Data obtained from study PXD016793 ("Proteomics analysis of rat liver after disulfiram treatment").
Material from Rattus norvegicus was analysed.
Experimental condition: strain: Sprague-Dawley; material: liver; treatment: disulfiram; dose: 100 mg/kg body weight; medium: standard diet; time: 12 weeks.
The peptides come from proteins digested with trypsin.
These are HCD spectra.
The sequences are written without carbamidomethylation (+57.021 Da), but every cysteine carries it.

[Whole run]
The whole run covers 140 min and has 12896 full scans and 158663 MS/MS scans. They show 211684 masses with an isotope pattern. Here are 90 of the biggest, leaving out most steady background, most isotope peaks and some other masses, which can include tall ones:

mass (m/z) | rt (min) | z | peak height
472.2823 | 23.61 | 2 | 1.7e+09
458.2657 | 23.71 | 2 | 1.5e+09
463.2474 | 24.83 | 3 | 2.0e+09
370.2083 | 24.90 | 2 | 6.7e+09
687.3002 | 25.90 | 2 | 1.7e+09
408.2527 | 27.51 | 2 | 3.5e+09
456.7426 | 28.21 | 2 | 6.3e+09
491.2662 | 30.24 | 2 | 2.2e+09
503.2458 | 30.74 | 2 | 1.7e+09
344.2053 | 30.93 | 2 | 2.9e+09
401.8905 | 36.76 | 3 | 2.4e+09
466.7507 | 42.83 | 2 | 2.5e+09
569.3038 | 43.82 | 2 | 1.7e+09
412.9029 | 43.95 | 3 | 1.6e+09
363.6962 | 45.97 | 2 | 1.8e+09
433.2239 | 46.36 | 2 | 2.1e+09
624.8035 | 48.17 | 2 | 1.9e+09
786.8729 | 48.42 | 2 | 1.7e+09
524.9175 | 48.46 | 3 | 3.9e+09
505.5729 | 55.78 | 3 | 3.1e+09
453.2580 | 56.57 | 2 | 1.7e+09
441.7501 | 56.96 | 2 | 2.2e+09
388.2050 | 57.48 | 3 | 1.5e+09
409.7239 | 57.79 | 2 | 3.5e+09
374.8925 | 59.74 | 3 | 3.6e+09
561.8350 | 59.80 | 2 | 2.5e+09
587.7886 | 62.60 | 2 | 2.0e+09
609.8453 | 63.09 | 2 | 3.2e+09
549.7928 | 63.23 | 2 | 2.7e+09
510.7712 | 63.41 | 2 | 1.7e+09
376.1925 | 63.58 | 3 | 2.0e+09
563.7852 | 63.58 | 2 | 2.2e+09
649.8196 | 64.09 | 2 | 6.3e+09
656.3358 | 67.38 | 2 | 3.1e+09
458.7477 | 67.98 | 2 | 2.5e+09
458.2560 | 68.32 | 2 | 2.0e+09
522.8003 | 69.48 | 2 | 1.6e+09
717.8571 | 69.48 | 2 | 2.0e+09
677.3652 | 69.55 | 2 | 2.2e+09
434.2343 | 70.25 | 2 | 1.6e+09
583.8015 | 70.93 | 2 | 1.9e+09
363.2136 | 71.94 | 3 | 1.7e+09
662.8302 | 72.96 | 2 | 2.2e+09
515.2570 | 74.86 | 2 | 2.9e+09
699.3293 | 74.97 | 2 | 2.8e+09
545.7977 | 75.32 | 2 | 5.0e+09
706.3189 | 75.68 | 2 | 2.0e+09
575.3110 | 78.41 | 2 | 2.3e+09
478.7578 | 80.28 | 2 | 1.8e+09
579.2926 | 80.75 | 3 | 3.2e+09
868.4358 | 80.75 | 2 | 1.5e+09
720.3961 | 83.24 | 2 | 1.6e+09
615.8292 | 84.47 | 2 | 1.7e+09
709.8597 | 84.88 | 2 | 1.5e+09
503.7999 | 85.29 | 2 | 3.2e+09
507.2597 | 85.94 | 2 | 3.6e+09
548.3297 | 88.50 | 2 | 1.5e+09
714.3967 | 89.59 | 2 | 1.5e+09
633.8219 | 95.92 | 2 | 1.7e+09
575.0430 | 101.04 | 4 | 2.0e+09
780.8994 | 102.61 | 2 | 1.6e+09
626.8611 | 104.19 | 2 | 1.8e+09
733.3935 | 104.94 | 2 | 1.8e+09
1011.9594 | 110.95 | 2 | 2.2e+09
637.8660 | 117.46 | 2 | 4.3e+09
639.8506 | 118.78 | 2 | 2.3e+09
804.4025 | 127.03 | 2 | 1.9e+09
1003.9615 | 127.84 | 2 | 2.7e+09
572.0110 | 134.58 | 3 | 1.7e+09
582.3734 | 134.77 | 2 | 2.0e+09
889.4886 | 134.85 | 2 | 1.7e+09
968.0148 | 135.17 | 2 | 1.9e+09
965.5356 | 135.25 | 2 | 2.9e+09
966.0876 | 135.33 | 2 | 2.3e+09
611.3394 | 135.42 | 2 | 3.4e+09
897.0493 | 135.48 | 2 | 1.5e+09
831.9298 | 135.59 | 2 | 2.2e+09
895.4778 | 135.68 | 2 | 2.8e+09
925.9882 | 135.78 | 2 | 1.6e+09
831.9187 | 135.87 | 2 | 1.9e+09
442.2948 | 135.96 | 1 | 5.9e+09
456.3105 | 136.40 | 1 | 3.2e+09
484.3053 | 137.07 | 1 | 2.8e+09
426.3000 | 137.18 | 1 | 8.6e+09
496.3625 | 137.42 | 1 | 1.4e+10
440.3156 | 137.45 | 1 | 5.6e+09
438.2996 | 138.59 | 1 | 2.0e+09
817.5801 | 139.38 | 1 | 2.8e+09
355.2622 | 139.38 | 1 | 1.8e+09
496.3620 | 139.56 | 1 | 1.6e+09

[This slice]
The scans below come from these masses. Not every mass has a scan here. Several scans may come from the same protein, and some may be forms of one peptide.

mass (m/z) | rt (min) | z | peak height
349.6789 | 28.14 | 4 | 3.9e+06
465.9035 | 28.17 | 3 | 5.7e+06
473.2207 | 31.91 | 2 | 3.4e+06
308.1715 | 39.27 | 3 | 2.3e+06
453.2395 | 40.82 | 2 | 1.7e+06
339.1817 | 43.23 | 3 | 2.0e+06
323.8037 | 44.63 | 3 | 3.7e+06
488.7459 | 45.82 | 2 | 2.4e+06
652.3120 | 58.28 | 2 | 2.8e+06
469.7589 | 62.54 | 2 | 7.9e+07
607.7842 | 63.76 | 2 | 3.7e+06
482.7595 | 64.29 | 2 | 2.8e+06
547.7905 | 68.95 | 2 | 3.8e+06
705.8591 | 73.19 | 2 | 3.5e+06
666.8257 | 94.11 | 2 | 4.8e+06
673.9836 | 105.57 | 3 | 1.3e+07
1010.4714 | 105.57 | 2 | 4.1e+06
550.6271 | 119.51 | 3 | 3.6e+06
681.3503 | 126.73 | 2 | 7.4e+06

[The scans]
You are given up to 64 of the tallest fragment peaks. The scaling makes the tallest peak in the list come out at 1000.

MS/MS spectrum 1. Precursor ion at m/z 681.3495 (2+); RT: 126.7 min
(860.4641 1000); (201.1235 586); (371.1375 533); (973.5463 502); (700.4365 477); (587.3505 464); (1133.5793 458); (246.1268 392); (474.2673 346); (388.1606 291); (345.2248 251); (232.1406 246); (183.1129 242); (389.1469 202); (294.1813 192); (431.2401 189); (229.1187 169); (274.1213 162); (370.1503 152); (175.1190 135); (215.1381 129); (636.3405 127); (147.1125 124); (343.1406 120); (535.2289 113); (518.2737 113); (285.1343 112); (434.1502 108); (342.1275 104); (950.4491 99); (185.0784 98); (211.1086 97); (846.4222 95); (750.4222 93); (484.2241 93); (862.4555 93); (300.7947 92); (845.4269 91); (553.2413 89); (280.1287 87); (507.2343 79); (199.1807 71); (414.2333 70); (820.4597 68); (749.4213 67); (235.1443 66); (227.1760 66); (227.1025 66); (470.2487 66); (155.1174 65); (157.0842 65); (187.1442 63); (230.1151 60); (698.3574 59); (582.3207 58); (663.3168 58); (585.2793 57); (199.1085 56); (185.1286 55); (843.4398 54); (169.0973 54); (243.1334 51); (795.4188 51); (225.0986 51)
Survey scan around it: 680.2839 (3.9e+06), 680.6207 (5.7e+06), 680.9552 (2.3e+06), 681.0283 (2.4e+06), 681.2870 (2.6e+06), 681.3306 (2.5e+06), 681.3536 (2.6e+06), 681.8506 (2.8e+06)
Proposed peptide: EVCLCLLELGR
How sure: very high
Not ruled out: -
Labelled peaks: 175.1190 y1, 199.1807 int(LL-CO), 201.1235 a2, 211.1086 b2-H2O, 215.1381 int(LE-CO), 227.1760 int(LL), 229.1187 b2, 232.1406 y2, 243.1334 int(LE), 246.1268 int(CL-CO), 274.1213 int(CL), 294.1813 y5++, 345.2248 y3, 371.1375 b3-H2O, 389.1469 b3, 434.1502 int(CLC), 474.2673 y4, 484.2241 b4-H2O, 587.3505 y5, 700.4365 y6, 843.4398 y7-NH3, 860.4641 y7, 973.5463 y8, 1133.5793 y9
Probably co-isolated: KYDVDTLDM(+15.99)VFLDHWK (3+, m/z 680.99): 147.1125 y1, 470.2487 y3, 585.2793 y4, 698.3574 y5, 845.4269 y6, 950.4491 b8

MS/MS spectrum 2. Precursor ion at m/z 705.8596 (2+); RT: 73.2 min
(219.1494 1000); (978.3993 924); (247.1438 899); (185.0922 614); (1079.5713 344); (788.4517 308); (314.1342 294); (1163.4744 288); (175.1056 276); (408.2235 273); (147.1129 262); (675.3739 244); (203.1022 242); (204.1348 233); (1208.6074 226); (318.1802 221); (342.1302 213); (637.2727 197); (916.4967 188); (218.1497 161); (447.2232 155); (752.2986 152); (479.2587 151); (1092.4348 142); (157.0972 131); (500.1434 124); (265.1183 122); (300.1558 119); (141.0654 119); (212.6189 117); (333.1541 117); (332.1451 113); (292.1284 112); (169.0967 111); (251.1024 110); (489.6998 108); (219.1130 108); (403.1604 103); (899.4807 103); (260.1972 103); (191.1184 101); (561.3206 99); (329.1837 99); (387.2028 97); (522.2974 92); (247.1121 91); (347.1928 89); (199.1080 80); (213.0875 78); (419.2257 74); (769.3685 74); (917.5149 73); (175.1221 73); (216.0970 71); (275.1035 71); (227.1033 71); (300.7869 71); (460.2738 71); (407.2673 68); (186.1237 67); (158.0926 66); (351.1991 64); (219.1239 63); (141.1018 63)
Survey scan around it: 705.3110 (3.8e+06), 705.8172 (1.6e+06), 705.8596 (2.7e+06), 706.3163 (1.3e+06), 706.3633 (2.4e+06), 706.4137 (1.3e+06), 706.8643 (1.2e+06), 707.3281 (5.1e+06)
Proposed peptide: TTEYQLNTLEAK
How sure: very high
Not ruled out: -
Labelled peaks: 147.1129 y1, 175.1056 a2, 185.0922 b2-H2O, 203.1022 b2, 218.1497 y2, 314.1342 b3-H2O, 329.1837 y3-H2O, 332.1451 b3, 347.1928 y3, 460.2738 y4, 561.3206 y5, 675.3739 y6, 788.4517 y7, 899.4807 y8-NH3, 916.4967 y8, 1079.5713 y9, 1208.6074 y10

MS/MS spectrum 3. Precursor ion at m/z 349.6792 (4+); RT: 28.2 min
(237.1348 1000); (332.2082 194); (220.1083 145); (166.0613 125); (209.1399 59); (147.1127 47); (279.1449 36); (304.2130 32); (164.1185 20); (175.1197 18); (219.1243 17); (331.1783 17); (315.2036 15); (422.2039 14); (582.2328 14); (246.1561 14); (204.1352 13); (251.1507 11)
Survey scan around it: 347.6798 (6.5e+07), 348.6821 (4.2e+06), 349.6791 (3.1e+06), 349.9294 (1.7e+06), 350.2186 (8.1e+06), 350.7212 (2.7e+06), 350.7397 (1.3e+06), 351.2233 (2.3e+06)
Proposed peptide: FKESMDTNKPAK
How sure: low
Not ruled out: -
Labelled peaks: 147.1127 y1, 315.2036 y3

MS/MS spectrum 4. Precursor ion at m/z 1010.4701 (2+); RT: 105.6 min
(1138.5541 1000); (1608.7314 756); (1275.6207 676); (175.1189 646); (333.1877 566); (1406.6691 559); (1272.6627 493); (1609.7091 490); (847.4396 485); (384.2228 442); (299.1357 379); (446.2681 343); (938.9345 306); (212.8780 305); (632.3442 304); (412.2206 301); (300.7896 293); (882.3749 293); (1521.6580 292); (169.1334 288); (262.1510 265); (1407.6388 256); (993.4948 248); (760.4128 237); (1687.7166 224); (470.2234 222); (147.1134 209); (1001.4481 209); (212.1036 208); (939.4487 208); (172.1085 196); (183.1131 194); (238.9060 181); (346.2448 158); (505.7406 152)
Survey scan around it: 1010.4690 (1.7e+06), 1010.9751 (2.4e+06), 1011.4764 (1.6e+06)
Proposed peptide: SGPGLSDMHQYSQWLASR
How sure: very high
Not ruled out: -
Labelled peaks: 175.1189 y1, 212.1036 int(GPG), 262.1510 y2, 299.1357 b4, 333.1877 y3, 384.2228 a5, 412.2206 b5, 446.2681 y4, 470.2234 int(PGLSD), 632.3442 y5, 760.4128 y6, 847.4396 y7, 882.3749 b9, 993.4948 y8-NH3, 1001.4481 prec-H2O++, 1138.5541 y9, 1275.6207 y10, 1406.6691 y11, 1608.7314 y13

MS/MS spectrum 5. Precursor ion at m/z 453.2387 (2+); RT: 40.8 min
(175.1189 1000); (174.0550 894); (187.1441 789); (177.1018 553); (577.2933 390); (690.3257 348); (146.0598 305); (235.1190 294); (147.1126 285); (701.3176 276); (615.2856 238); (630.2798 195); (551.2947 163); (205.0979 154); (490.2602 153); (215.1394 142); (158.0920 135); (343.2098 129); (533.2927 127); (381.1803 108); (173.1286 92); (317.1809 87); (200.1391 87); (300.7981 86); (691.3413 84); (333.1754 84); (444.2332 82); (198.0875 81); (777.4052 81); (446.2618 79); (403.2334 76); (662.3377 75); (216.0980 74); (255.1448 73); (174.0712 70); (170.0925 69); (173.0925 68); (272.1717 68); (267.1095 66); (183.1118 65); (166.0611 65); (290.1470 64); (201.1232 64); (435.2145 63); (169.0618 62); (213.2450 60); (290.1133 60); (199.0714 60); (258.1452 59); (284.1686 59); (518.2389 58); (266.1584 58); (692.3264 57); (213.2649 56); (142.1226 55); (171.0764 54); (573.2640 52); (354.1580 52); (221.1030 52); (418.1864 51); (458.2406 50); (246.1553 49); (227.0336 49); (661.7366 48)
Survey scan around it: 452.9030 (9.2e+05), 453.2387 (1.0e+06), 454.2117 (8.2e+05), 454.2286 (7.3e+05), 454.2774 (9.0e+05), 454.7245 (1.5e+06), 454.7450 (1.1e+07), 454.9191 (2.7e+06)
Proposed peptide: QSLSSIDR
How sure: very high
Not ruled out: -
Labelled peaks: 158.0920 y1-NH3, 175.1189 y1, 198.0875 b2-H2O, 199.0714 b2-NH3, 216.0980 b2, 290.1470 y2, 403.2334 y3, 444.2332 prec-H2O++, 490.2602 y4, 577.2933 y5, 777.4052 y7

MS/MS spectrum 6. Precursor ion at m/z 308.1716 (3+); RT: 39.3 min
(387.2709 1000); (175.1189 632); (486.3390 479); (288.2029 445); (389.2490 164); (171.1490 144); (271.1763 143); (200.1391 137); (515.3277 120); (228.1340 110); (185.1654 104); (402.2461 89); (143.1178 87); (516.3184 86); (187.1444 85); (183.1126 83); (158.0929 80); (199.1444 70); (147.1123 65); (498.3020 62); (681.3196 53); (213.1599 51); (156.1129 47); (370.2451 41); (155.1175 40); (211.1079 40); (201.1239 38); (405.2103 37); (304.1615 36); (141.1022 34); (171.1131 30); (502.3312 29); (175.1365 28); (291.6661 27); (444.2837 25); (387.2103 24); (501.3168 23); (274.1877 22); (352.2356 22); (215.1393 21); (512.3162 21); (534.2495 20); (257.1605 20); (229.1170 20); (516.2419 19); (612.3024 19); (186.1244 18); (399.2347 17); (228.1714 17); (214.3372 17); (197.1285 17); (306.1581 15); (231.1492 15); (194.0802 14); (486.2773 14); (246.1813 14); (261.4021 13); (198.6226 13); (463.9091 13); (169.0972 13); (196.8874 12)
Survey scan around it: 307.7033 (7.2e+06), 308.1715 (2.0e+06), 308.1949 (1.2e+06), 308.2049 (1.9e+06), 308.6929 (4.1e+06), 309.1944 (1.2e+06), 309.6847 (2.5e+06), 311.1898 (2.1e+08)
Proposed peptide: LKFETER
How sure: very high
Not ruled out: -
Labelled peaks: 158.0929 y1-NH3, 175.1189 y1, 186.1244 b3-H2O++, 304.1615 y2, 389.2490 b3, 405.2103 y3, 516.2419 y4-H2O, 534.2495 y4, 681.3196 y5

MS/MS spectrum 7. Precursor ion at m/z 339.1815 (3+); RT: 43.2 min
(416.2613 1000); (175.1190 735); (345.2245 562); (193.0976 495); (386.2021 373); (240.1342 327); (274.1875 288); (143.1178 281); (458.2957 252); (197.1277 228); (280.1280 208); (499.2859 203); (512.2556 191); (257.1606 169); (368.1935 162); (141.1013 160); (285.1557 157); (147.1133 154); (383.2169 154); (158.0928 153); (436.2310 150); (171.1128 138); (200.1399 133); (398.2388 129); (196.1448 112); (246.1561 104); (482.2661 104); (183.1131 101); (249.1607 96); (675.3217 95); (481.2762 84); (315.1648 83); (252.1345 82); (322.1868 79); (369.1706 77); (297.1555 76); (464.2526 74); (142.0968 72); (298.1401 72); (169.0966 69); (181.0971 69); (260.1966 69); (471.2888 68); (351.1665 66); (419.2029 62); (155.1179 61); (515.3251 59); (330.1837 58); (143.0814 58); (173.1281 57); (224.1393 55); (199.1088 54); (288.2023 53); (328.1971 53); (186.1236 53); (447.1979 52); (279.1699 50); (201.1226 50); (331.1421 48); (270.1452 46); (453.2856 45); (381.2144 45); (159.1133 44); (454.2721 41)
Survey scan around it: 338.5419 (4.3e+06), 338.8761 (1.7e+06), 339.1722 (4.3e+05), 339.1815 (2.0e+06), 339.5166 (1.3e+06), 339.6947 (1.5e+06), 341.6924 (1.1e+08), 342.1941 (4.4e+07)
Proposed peptide: NLLYEHAR
How sure: very high
Not ruled out: -
Labelled peaks: 158.0928 y1-NH3, 175.1190 y1, 200.1399 a2, 246.1561 y2, 383.2169 y3, 512.2556 y4, 675.3217 y5

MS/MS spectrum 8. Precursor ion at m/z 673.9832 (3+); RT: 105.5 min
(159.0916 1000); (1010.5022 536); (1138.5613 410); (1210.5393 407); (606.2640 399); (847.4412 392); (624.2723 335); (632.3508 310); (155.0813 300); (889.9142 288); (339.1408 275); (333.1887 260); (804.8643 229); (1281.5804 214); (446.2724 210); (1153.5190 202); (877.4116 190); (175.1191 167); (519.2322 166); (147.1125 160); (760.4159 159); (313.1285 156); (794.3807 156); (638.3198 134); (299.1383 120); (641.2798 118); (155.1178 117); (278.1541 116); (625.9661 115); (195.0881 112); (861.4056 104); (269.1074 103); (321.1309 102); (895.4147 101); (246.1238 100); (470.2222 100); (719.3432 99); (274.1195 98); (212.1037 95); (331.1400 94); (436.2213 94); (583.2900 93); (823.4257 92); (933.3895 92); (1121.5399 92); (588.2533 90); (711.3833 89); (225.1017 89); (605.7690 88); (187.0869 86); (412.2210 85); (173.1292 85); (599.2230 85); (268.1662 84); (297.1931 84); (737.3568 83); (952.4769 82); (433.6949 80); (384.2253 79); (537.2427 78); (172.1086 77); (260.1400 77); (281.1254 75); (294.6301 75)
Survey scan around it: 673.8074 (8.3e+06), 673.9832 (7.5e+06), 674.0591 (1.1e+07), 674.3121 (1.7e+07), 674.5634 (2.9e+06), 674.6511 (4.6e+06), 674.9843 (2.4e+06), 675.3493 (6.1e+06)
The same neutral mass as scan 4, in a different charge state and at about the same time. Recurring here: that scan's b5, y1, y3, y4, y5, y6, y7 and y9.
Proposed peptide: SGPGLSDMHQYSQWLASR
How sure: very high
Not ruled out: -
Labelled peaks: 155.0813 int(GP), 159.0916 imm W, 175.1191 y1, 212.1037 int(GPG), 268.1662 int(PGL), 269.1074 int(MH), 281.1254 b4-H2O, 299.1383 b4, 333.1887 y3, 384.2253 a5, 412.2210 b5, 446.2724 y4, 470.2222 int(PGLSD), 625.9661 y16+++, 632.3508 y5, 638.3198 y10++, 760.4159 y6, 804.8643 y13++, 847.4412 y7, 861.4056 y14++, 889.9142 y15++, 1010.5022 y8, 1121.5399 y9-NH3, 1138.5613 y9

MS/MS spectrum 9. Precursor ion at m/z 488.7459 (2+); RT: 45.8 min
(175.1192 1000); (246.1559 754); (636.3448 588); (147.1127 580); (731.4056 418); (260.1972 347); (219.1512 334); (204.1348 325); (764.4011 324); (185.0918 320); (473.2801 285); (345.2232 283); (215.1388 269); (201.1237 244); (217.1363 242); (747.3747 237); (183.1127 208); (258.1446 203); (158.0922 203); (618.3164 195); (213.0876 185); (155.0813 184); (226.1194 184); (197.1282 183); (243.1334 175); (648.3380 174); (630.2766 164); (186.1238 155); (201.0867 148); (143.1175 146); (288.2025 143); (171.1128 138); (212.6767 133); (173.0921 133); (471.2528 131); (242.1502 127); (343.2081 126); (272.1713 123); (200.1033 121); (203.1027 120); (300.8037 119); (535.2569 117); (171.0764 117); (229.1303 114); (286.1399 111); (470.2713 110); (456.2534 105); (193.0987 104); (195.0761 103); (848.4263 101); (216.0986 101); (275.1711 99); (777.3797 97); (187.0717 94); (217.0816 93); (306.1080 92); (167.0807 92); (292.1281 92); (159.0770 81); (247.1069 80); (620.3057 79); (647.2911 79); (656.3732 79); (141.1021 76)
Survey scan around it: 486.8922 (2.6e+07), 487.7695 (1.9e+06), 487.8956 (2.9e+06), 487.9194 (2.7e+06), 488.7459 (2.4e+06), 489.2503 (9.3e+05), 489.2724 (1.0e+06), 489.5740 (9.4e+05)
Proposed peptide: DPQYQGLR
How sure: very high
Not ruled out: -
Labelled peaks: 158.0922 y1-NH3, 175.1192 y1, 185.0918 a2, 195.0761 b2-H2O, 213.0876 b2, 288.2025 y2, 345.2232 y3, 456.2534 y4-NH3, 473.2801 y4, 636.3448 y5, 747.3747 y6-NH3, 764.4011 y6

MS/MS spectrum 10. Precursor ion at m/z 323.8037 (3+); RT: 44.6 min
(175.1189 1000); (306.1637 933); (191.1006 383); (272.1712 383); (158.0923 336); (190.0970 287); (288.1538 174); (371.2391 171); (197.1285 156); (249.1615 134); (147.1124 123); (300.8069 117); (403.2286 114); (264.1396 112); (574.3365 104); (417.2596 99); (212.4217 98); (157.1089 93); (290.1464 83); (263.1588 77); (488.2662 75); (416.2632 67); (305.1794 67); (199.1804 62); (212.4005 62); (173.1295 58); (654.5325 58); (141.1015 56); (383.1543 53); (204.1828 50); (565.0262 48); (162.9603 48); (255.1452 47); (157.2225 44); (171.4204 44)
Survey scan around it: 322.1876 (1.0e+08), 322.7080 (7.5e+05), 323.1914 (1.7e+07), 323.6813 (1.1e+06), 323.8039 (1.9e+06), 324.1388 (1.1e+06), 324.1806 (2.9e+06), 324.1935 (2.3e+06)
Proposed peptide: unidentified

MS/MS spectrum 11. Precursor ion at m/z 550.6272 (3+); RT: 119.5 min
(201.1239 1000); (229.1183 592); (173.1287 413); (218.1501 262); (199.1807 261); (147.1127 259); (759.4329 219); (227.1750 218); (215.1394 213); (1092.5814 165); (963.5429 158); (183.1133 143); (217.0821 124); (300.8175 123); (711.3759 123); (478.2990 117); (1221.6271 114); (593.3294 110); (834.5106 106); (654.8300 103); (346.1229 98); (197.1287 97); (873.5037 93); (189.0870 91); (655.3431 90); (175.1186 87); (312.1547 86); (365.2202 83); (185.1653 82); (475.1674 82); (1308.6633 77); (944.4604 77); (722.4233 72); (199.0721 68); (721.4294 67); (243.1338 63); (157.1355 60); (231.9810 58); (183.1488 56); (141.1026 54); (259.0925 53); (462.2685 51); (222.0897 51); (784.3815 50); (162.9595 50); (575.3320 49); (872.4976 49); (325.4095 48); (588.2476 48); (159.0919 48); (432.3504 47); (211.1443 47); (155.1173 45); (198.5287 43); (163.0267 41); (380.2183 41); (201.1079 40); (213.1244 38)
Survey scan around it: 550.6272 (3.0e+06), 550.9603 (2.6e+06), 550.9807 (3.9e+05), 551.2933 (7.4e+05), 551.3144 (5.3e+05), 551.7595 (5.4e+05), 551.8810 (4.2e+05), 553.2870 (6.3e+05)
Proposed peptide: VELSEEELKDLFAK
How sure: very high
Not ruled out: -
Labelled peaks: 147.1127 y1, 183.1133 y3++, 189.0870 int(SE-CO), 199.0721 int(SE-H2O), 201.1239 a2, 215.1394 int(EL-CO), 217.0821 int(SE), 218.1501 y2, 229.1183 b2, 243.1338 int(EL), 259.0925 int(EE), 346.1229 int(SEE), 365.2202 y3, 475.1674 int(SEEE), 478.2990 y4, 593.3294 y5, 654.8300 y11++, 711.3759 y12++, 721.4294 y6, 834.5106 y7, 963.5429 y8, 1092.5814 y9, 1221.6271 y10, 1308.6633 y11

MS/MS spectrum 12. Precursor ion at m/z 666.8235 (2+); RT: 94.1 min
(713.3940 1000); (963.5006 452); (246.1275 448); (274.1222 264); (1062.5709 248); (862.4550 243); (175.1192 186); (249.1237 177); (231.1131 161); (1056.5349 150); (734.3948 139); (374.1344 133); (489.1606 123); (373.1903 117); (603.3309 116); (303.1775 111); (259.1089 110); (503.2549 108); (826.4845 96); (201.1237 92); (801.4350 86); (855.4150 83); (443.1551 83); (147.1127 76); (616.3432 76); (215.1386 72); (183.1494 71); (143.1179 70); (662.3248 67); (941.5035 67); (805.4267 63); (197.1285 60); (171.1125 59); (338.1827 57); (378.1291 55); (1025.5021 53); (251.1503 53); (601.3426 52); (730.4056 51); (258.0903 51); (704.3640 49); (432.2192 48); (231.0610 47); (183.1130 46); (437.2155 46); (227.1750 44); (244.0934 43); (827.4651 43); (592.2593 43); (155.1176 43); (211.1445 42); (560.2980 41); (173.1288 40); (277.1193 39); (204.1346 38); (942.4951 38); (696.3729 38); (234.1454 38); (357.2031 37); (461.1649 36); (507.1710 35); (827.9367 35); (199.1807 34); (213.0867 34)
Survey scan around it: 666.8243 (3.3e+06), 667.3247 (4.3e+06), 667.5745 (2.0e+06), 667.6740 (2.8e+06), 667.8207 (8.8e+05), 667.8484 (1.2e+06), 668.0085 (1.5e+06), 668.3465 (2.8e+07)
Proposed peptide: EFDDLPLAEQR
How sure: very high
Not ruled out: -
Labelled peaks: 175.1192 y1, 249.1237 a2, 259.1089 b2-H2O, 277.1193 b2, 303.1775 y2, 357.2031 y6++, 374.1344 b3-H2O, 378.1291 int(FDD), 432.2192 y3, 489.1606 b4-H2O, 503.2549 y4, 507.1710 b4, 616.3432 y5, 696.3729 y6-NH3, 713.3940 y6, 826.4845 y7, 941.5035 y8, 1056.5349 y9

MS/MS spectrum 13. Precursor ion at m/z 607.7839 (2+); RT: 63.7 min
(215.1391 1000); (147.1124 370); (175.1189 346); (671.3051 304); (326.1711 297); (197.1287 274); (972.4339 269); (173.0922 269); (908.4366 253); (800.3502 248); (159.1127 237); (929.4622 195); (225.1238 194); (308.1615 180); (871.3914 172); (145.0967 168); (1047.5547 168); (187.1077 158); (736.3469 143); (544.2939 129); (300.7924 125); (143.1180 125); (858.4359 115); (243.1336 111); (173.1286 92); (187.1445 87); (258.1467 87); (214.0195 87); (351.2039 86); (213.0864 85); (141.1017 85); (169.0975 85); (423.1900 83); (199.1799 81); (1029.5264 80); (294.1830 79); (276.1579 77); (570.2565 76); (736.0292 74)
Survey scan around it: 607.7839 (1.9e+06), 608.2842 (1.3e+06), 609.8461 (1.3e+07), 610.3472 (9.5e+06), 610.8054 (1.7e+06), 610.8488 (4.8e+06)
Proposed peptide: EITAETFM(+15.99)EK
How sure: very high
Not ruled out: -
Labelled peaks: 145.0967 int(TA-CO), 147.1124 y1, 173.0922 int(TA), 215.1391 a2, 225.1238 b2-H2O, 243.1336 b2, 258.1467 y2-H2O, 276.1579 y2, 326.1711 b3-H2O, 423.1900 y3, 570.2565 y4, 671.3051 y5, 736.3469 y6-CH4SO, 800.3502 y6, 871.3914 y7, 908.4366 y8-CH4SO, 972.4339 y8

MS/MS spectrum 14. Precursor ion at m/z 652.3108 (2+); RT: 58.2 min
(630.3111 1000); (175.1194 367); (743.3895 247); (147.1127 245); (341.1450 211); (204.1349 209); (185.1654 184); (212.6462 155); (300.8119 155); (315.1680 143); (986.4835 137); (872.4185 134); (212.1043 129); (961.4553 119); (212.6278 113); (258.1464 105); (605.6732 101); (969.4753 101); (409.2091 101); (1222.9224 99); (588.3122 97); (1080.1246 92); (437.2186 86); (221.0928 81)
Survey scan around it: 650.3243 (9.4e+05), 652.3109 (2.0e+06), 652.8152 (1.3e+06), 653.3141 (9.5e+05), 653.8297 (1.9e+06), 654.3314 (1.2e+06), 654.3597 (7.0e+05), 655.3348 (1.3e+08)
Proposed peptide: YGPNELPAEEGK
How sure: high
Not ruled out: -
Labelled peaks: 147.1127 y1, 204.1349 y2, 212.1043 int(PN), 221.0928 b2, 315.1680 y3-H2O, 341.1450 int(PNE), 630.3111 y6, 743.3895 y7, 986.4835 y9

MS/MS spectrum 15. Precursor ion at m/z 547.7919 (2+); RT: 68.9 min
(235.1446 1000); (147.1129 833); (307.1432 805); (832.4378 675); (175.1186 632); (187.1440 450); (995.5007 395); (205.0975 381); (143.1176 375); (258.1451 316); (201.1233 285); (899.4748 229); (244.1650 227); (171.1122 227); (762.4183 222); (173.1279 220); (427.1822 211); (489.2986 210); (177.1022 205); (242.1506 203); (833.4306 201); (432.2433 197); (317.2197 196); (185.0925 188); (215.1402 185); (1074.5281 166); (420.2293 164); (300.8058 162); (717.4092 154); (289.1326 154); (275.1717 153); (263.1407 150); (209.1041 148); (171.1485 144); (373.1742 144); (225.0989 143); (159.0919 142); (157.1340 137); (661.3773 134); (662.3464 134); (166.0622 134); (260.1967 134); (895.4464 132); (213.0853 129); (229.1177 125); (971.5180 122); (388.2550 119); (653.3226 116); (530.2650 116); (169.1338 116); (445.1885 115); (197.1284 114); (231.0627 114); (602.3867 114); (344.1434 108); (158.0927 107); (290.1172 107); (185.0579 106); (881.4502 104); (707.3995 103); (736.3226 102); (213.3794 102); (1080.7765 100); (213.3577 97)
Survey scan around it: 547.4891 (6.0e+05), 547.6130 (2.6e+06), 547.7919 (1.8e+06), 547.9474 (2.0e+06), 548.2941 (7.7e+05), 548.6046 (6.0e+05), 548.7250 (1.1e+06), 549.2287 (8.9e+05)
Proposed peptide: VYDDLTLQK
How sure: very high
Not ruled out: -
Labelled peaks: 147.1129 y1, 235.1446 a2, 258.1451 y2-NH3, 263.1407 b2, 275.1717 y2, 344.1434 int(DDL), 388.2550 y3, 489.2986 y4, 602.3867 y5, 717.4092 y6, 832.4378 y7, 995.5007 y8

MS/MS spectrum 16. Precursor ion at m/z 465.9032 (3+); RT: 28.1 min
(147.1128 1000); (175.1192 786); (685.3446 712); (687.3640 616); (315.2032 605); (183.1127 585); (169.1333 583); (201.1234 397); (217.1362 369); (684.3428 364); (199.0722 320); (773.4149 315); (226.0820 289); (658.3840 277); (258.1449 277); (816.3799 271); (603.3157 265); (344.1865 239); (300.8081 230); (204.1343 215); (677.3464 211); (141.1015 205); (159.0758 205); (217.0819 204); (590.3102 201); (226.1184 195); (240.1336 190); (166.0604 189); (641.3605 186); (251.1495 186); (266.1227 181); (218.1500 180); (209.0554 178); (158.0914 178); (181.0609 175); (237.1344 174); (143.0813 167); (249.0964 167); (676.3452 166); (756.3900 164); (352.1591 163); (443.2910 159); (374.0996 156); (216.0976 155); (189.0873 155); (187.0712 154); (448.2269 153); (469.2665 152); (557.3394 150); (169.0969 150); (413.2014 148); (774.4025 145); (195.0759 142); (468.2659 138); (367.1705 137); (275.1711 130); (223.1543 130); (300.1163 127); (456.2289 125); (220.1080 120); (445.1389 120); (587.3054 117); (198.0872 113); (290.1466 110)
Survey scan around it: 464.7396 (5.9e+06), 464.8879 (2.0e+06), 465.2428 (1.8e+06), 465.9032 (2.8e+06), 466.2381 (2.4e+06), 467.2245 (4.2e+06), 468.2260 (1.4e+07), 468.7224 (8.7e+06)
Proposed peptide: FKESMDTNKPAK
How sure: very high
Not ruled out: -
Labelled peaks: 147.1128 y1, 201.1234 y2-NH3, 218.1500 y2, 315.2032 y3, 557.3394 y5, 641.3605 y6-NH3, 658.3840 y6, 756.3900 y7-NH3, 773.4149 y7

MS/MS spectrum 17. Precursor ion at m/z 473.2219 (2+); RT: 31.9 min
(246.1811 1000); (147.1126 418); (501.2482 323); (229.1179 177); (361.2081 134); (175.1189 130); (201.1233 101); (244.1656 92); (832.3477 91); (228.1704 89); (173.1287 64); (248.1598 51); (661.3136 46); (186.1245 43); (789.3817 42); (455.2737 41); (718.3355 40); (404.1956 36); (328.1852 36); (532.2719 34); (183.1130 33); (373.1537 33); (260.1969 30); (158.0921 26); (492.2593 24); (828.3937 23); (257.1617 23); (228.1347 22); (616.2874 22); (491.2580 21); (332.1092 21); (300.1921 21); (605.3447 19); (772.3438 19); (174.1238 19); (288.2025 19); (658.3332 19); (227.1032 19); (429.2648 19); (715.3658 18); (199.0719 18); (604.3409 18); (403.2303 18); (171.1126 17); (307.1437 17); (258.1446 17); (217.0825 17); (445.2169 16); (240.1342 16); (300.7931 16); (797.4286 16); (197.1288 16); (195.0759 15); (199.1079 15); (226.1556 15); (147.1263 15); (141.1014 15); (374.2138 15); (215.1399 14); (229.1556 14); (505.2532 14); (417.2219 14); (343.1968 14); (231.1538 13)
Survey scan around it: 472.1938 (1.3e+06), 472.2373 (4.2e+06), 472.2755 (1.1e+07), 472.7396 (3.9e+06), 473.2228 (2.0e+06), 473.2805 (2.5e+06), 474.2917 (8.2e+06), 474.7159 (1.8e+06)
Proposed peptide: ISEDPPCK
How sure: very high
Not ruled out: -
Labelled peaks: 147.1126 y1, 173.1287 a2, 183.1130 b2-H2O, 201.1233 b2, 307.1437 y2, 332.1092 int(SED), 404.1956 y3, 501.2482 y4, 832.3477 y7

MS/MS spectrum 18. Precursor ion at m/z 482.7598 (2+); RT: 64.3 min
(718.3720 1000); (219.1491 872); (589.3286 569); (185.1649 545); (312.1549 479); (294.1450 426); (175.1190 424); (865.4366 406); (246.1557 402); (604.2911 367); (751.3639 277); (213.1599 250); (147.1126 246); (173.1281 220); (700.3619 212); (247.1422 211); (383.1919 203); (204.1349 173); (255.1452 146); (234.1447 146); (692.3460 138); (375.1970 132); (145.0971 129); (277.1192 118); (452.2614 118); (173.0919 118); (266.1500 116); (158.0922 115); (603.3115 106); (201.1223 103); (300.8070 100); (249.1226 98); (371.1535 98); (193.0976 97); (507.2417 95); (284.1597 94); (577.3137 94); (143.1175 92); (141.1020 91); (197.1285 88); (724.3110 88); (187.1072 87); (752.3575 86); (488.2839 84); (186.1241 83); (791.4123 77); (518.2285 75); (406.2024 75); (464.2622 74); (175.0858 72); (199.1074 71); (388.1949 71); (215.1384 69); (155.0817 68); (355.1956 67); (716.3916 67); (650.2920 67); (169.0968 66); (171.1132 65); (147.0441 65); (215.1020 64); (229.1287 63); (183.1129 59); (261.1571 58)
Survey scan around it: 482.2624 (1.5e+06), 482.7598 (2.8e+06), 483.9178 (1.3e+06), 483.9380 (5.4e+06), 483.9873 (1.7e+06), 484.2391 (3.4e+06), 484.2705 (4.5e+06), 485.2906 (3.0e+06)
Proposed peptide: VFETLEAR
How sure: very high
Not ruled out: -
Labelled peaks: 158.0922 y1-NH3, 175.1190 y1, 219.1491 a2, 229.1287 y2-NH3, 246.1557 y2, 247.1422 b2, 375.1970 y3, 488.2839 y4, 589.3286 y5, 700.3619 y6-H2O, 718.3720 y6, 865.4366 y7

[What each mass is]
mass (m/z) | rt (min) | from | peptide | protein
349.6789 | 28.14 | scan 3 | FKESMDTNKPAK (uncertain) | Gas2, if the peptide is right
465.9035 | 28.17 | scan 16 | FKESMDTNKPAK | Gas2
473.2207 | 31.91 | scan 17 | ISEDPPCK | Gas2
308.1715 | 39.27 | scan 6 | LKFETER | Krt20 (or a close relative)
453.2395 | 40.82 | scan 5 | QSLSSIDR | Arfgef2
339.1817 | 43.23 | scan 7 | NLLYEHAR | Sars2
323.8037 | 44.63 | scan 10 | no label | -
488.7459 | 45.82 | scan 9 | DPQYQGLR | Sars2
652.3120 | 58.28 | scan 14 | YGPNELPAEEGK | Atp2a1
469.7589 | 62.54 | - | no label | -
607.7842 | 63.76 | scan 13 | EITAETFM(+15.99)EK | Gas2
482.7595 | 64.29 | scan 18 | VFETLEAR | Nfkb1
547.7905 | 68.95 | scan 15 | VYDDLTLQK | Krt20 (or a close relative)
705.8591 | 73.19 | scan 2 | TTEYQLNTLEAK | Krt20 (or a close relative)
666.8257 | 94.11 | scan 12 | EFDDLPLAEQR | Atp2a1
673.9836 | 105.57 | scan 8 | SGPGLSDMHQYSQWLASR | Gas2
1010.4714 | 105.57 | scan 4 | SGPGLSDMHQYSQWLASR | Gas2
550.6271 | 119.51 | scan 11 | VELSEEELKDLFAK | G22p1
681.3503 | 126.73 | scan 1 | EVCLCLLELGR | Gas2

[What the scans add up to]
- Scans 1, 4, 8, 13, 16 and 17: 5 peptides of Similar to growth arrest-specific protein 2-mouse (Predicted), isoform CRA_b (Gas2, A6JBH5). These scans cover residues 12-29, 52-61, 79-90, 145-155 and 210-217 of its 314 residues. Scan 3 may belong here too.
- Scans 2, 6 and 15: 3 peptides of Keratin, type I cytoskeletal 20 (Krt20, P25030). These scans cover residues 162-168, 184-192 and 386-397 of its 429 residues.
- Scans 7 and 9: 2 peptides of Serine--tRNA ligase, mitochondrial (Sars2, D3ZM09). These scans cover residues 42-49 and 132-139 of its 518 residues.
- Scans 12 and 14: 2 peptides of Sarcoplasmic/endoplasmic reticulum calcium ATPase 1 (Atp2a1, Q64578). These scans cover residues 36-47 and 657-667 of its 994 residues.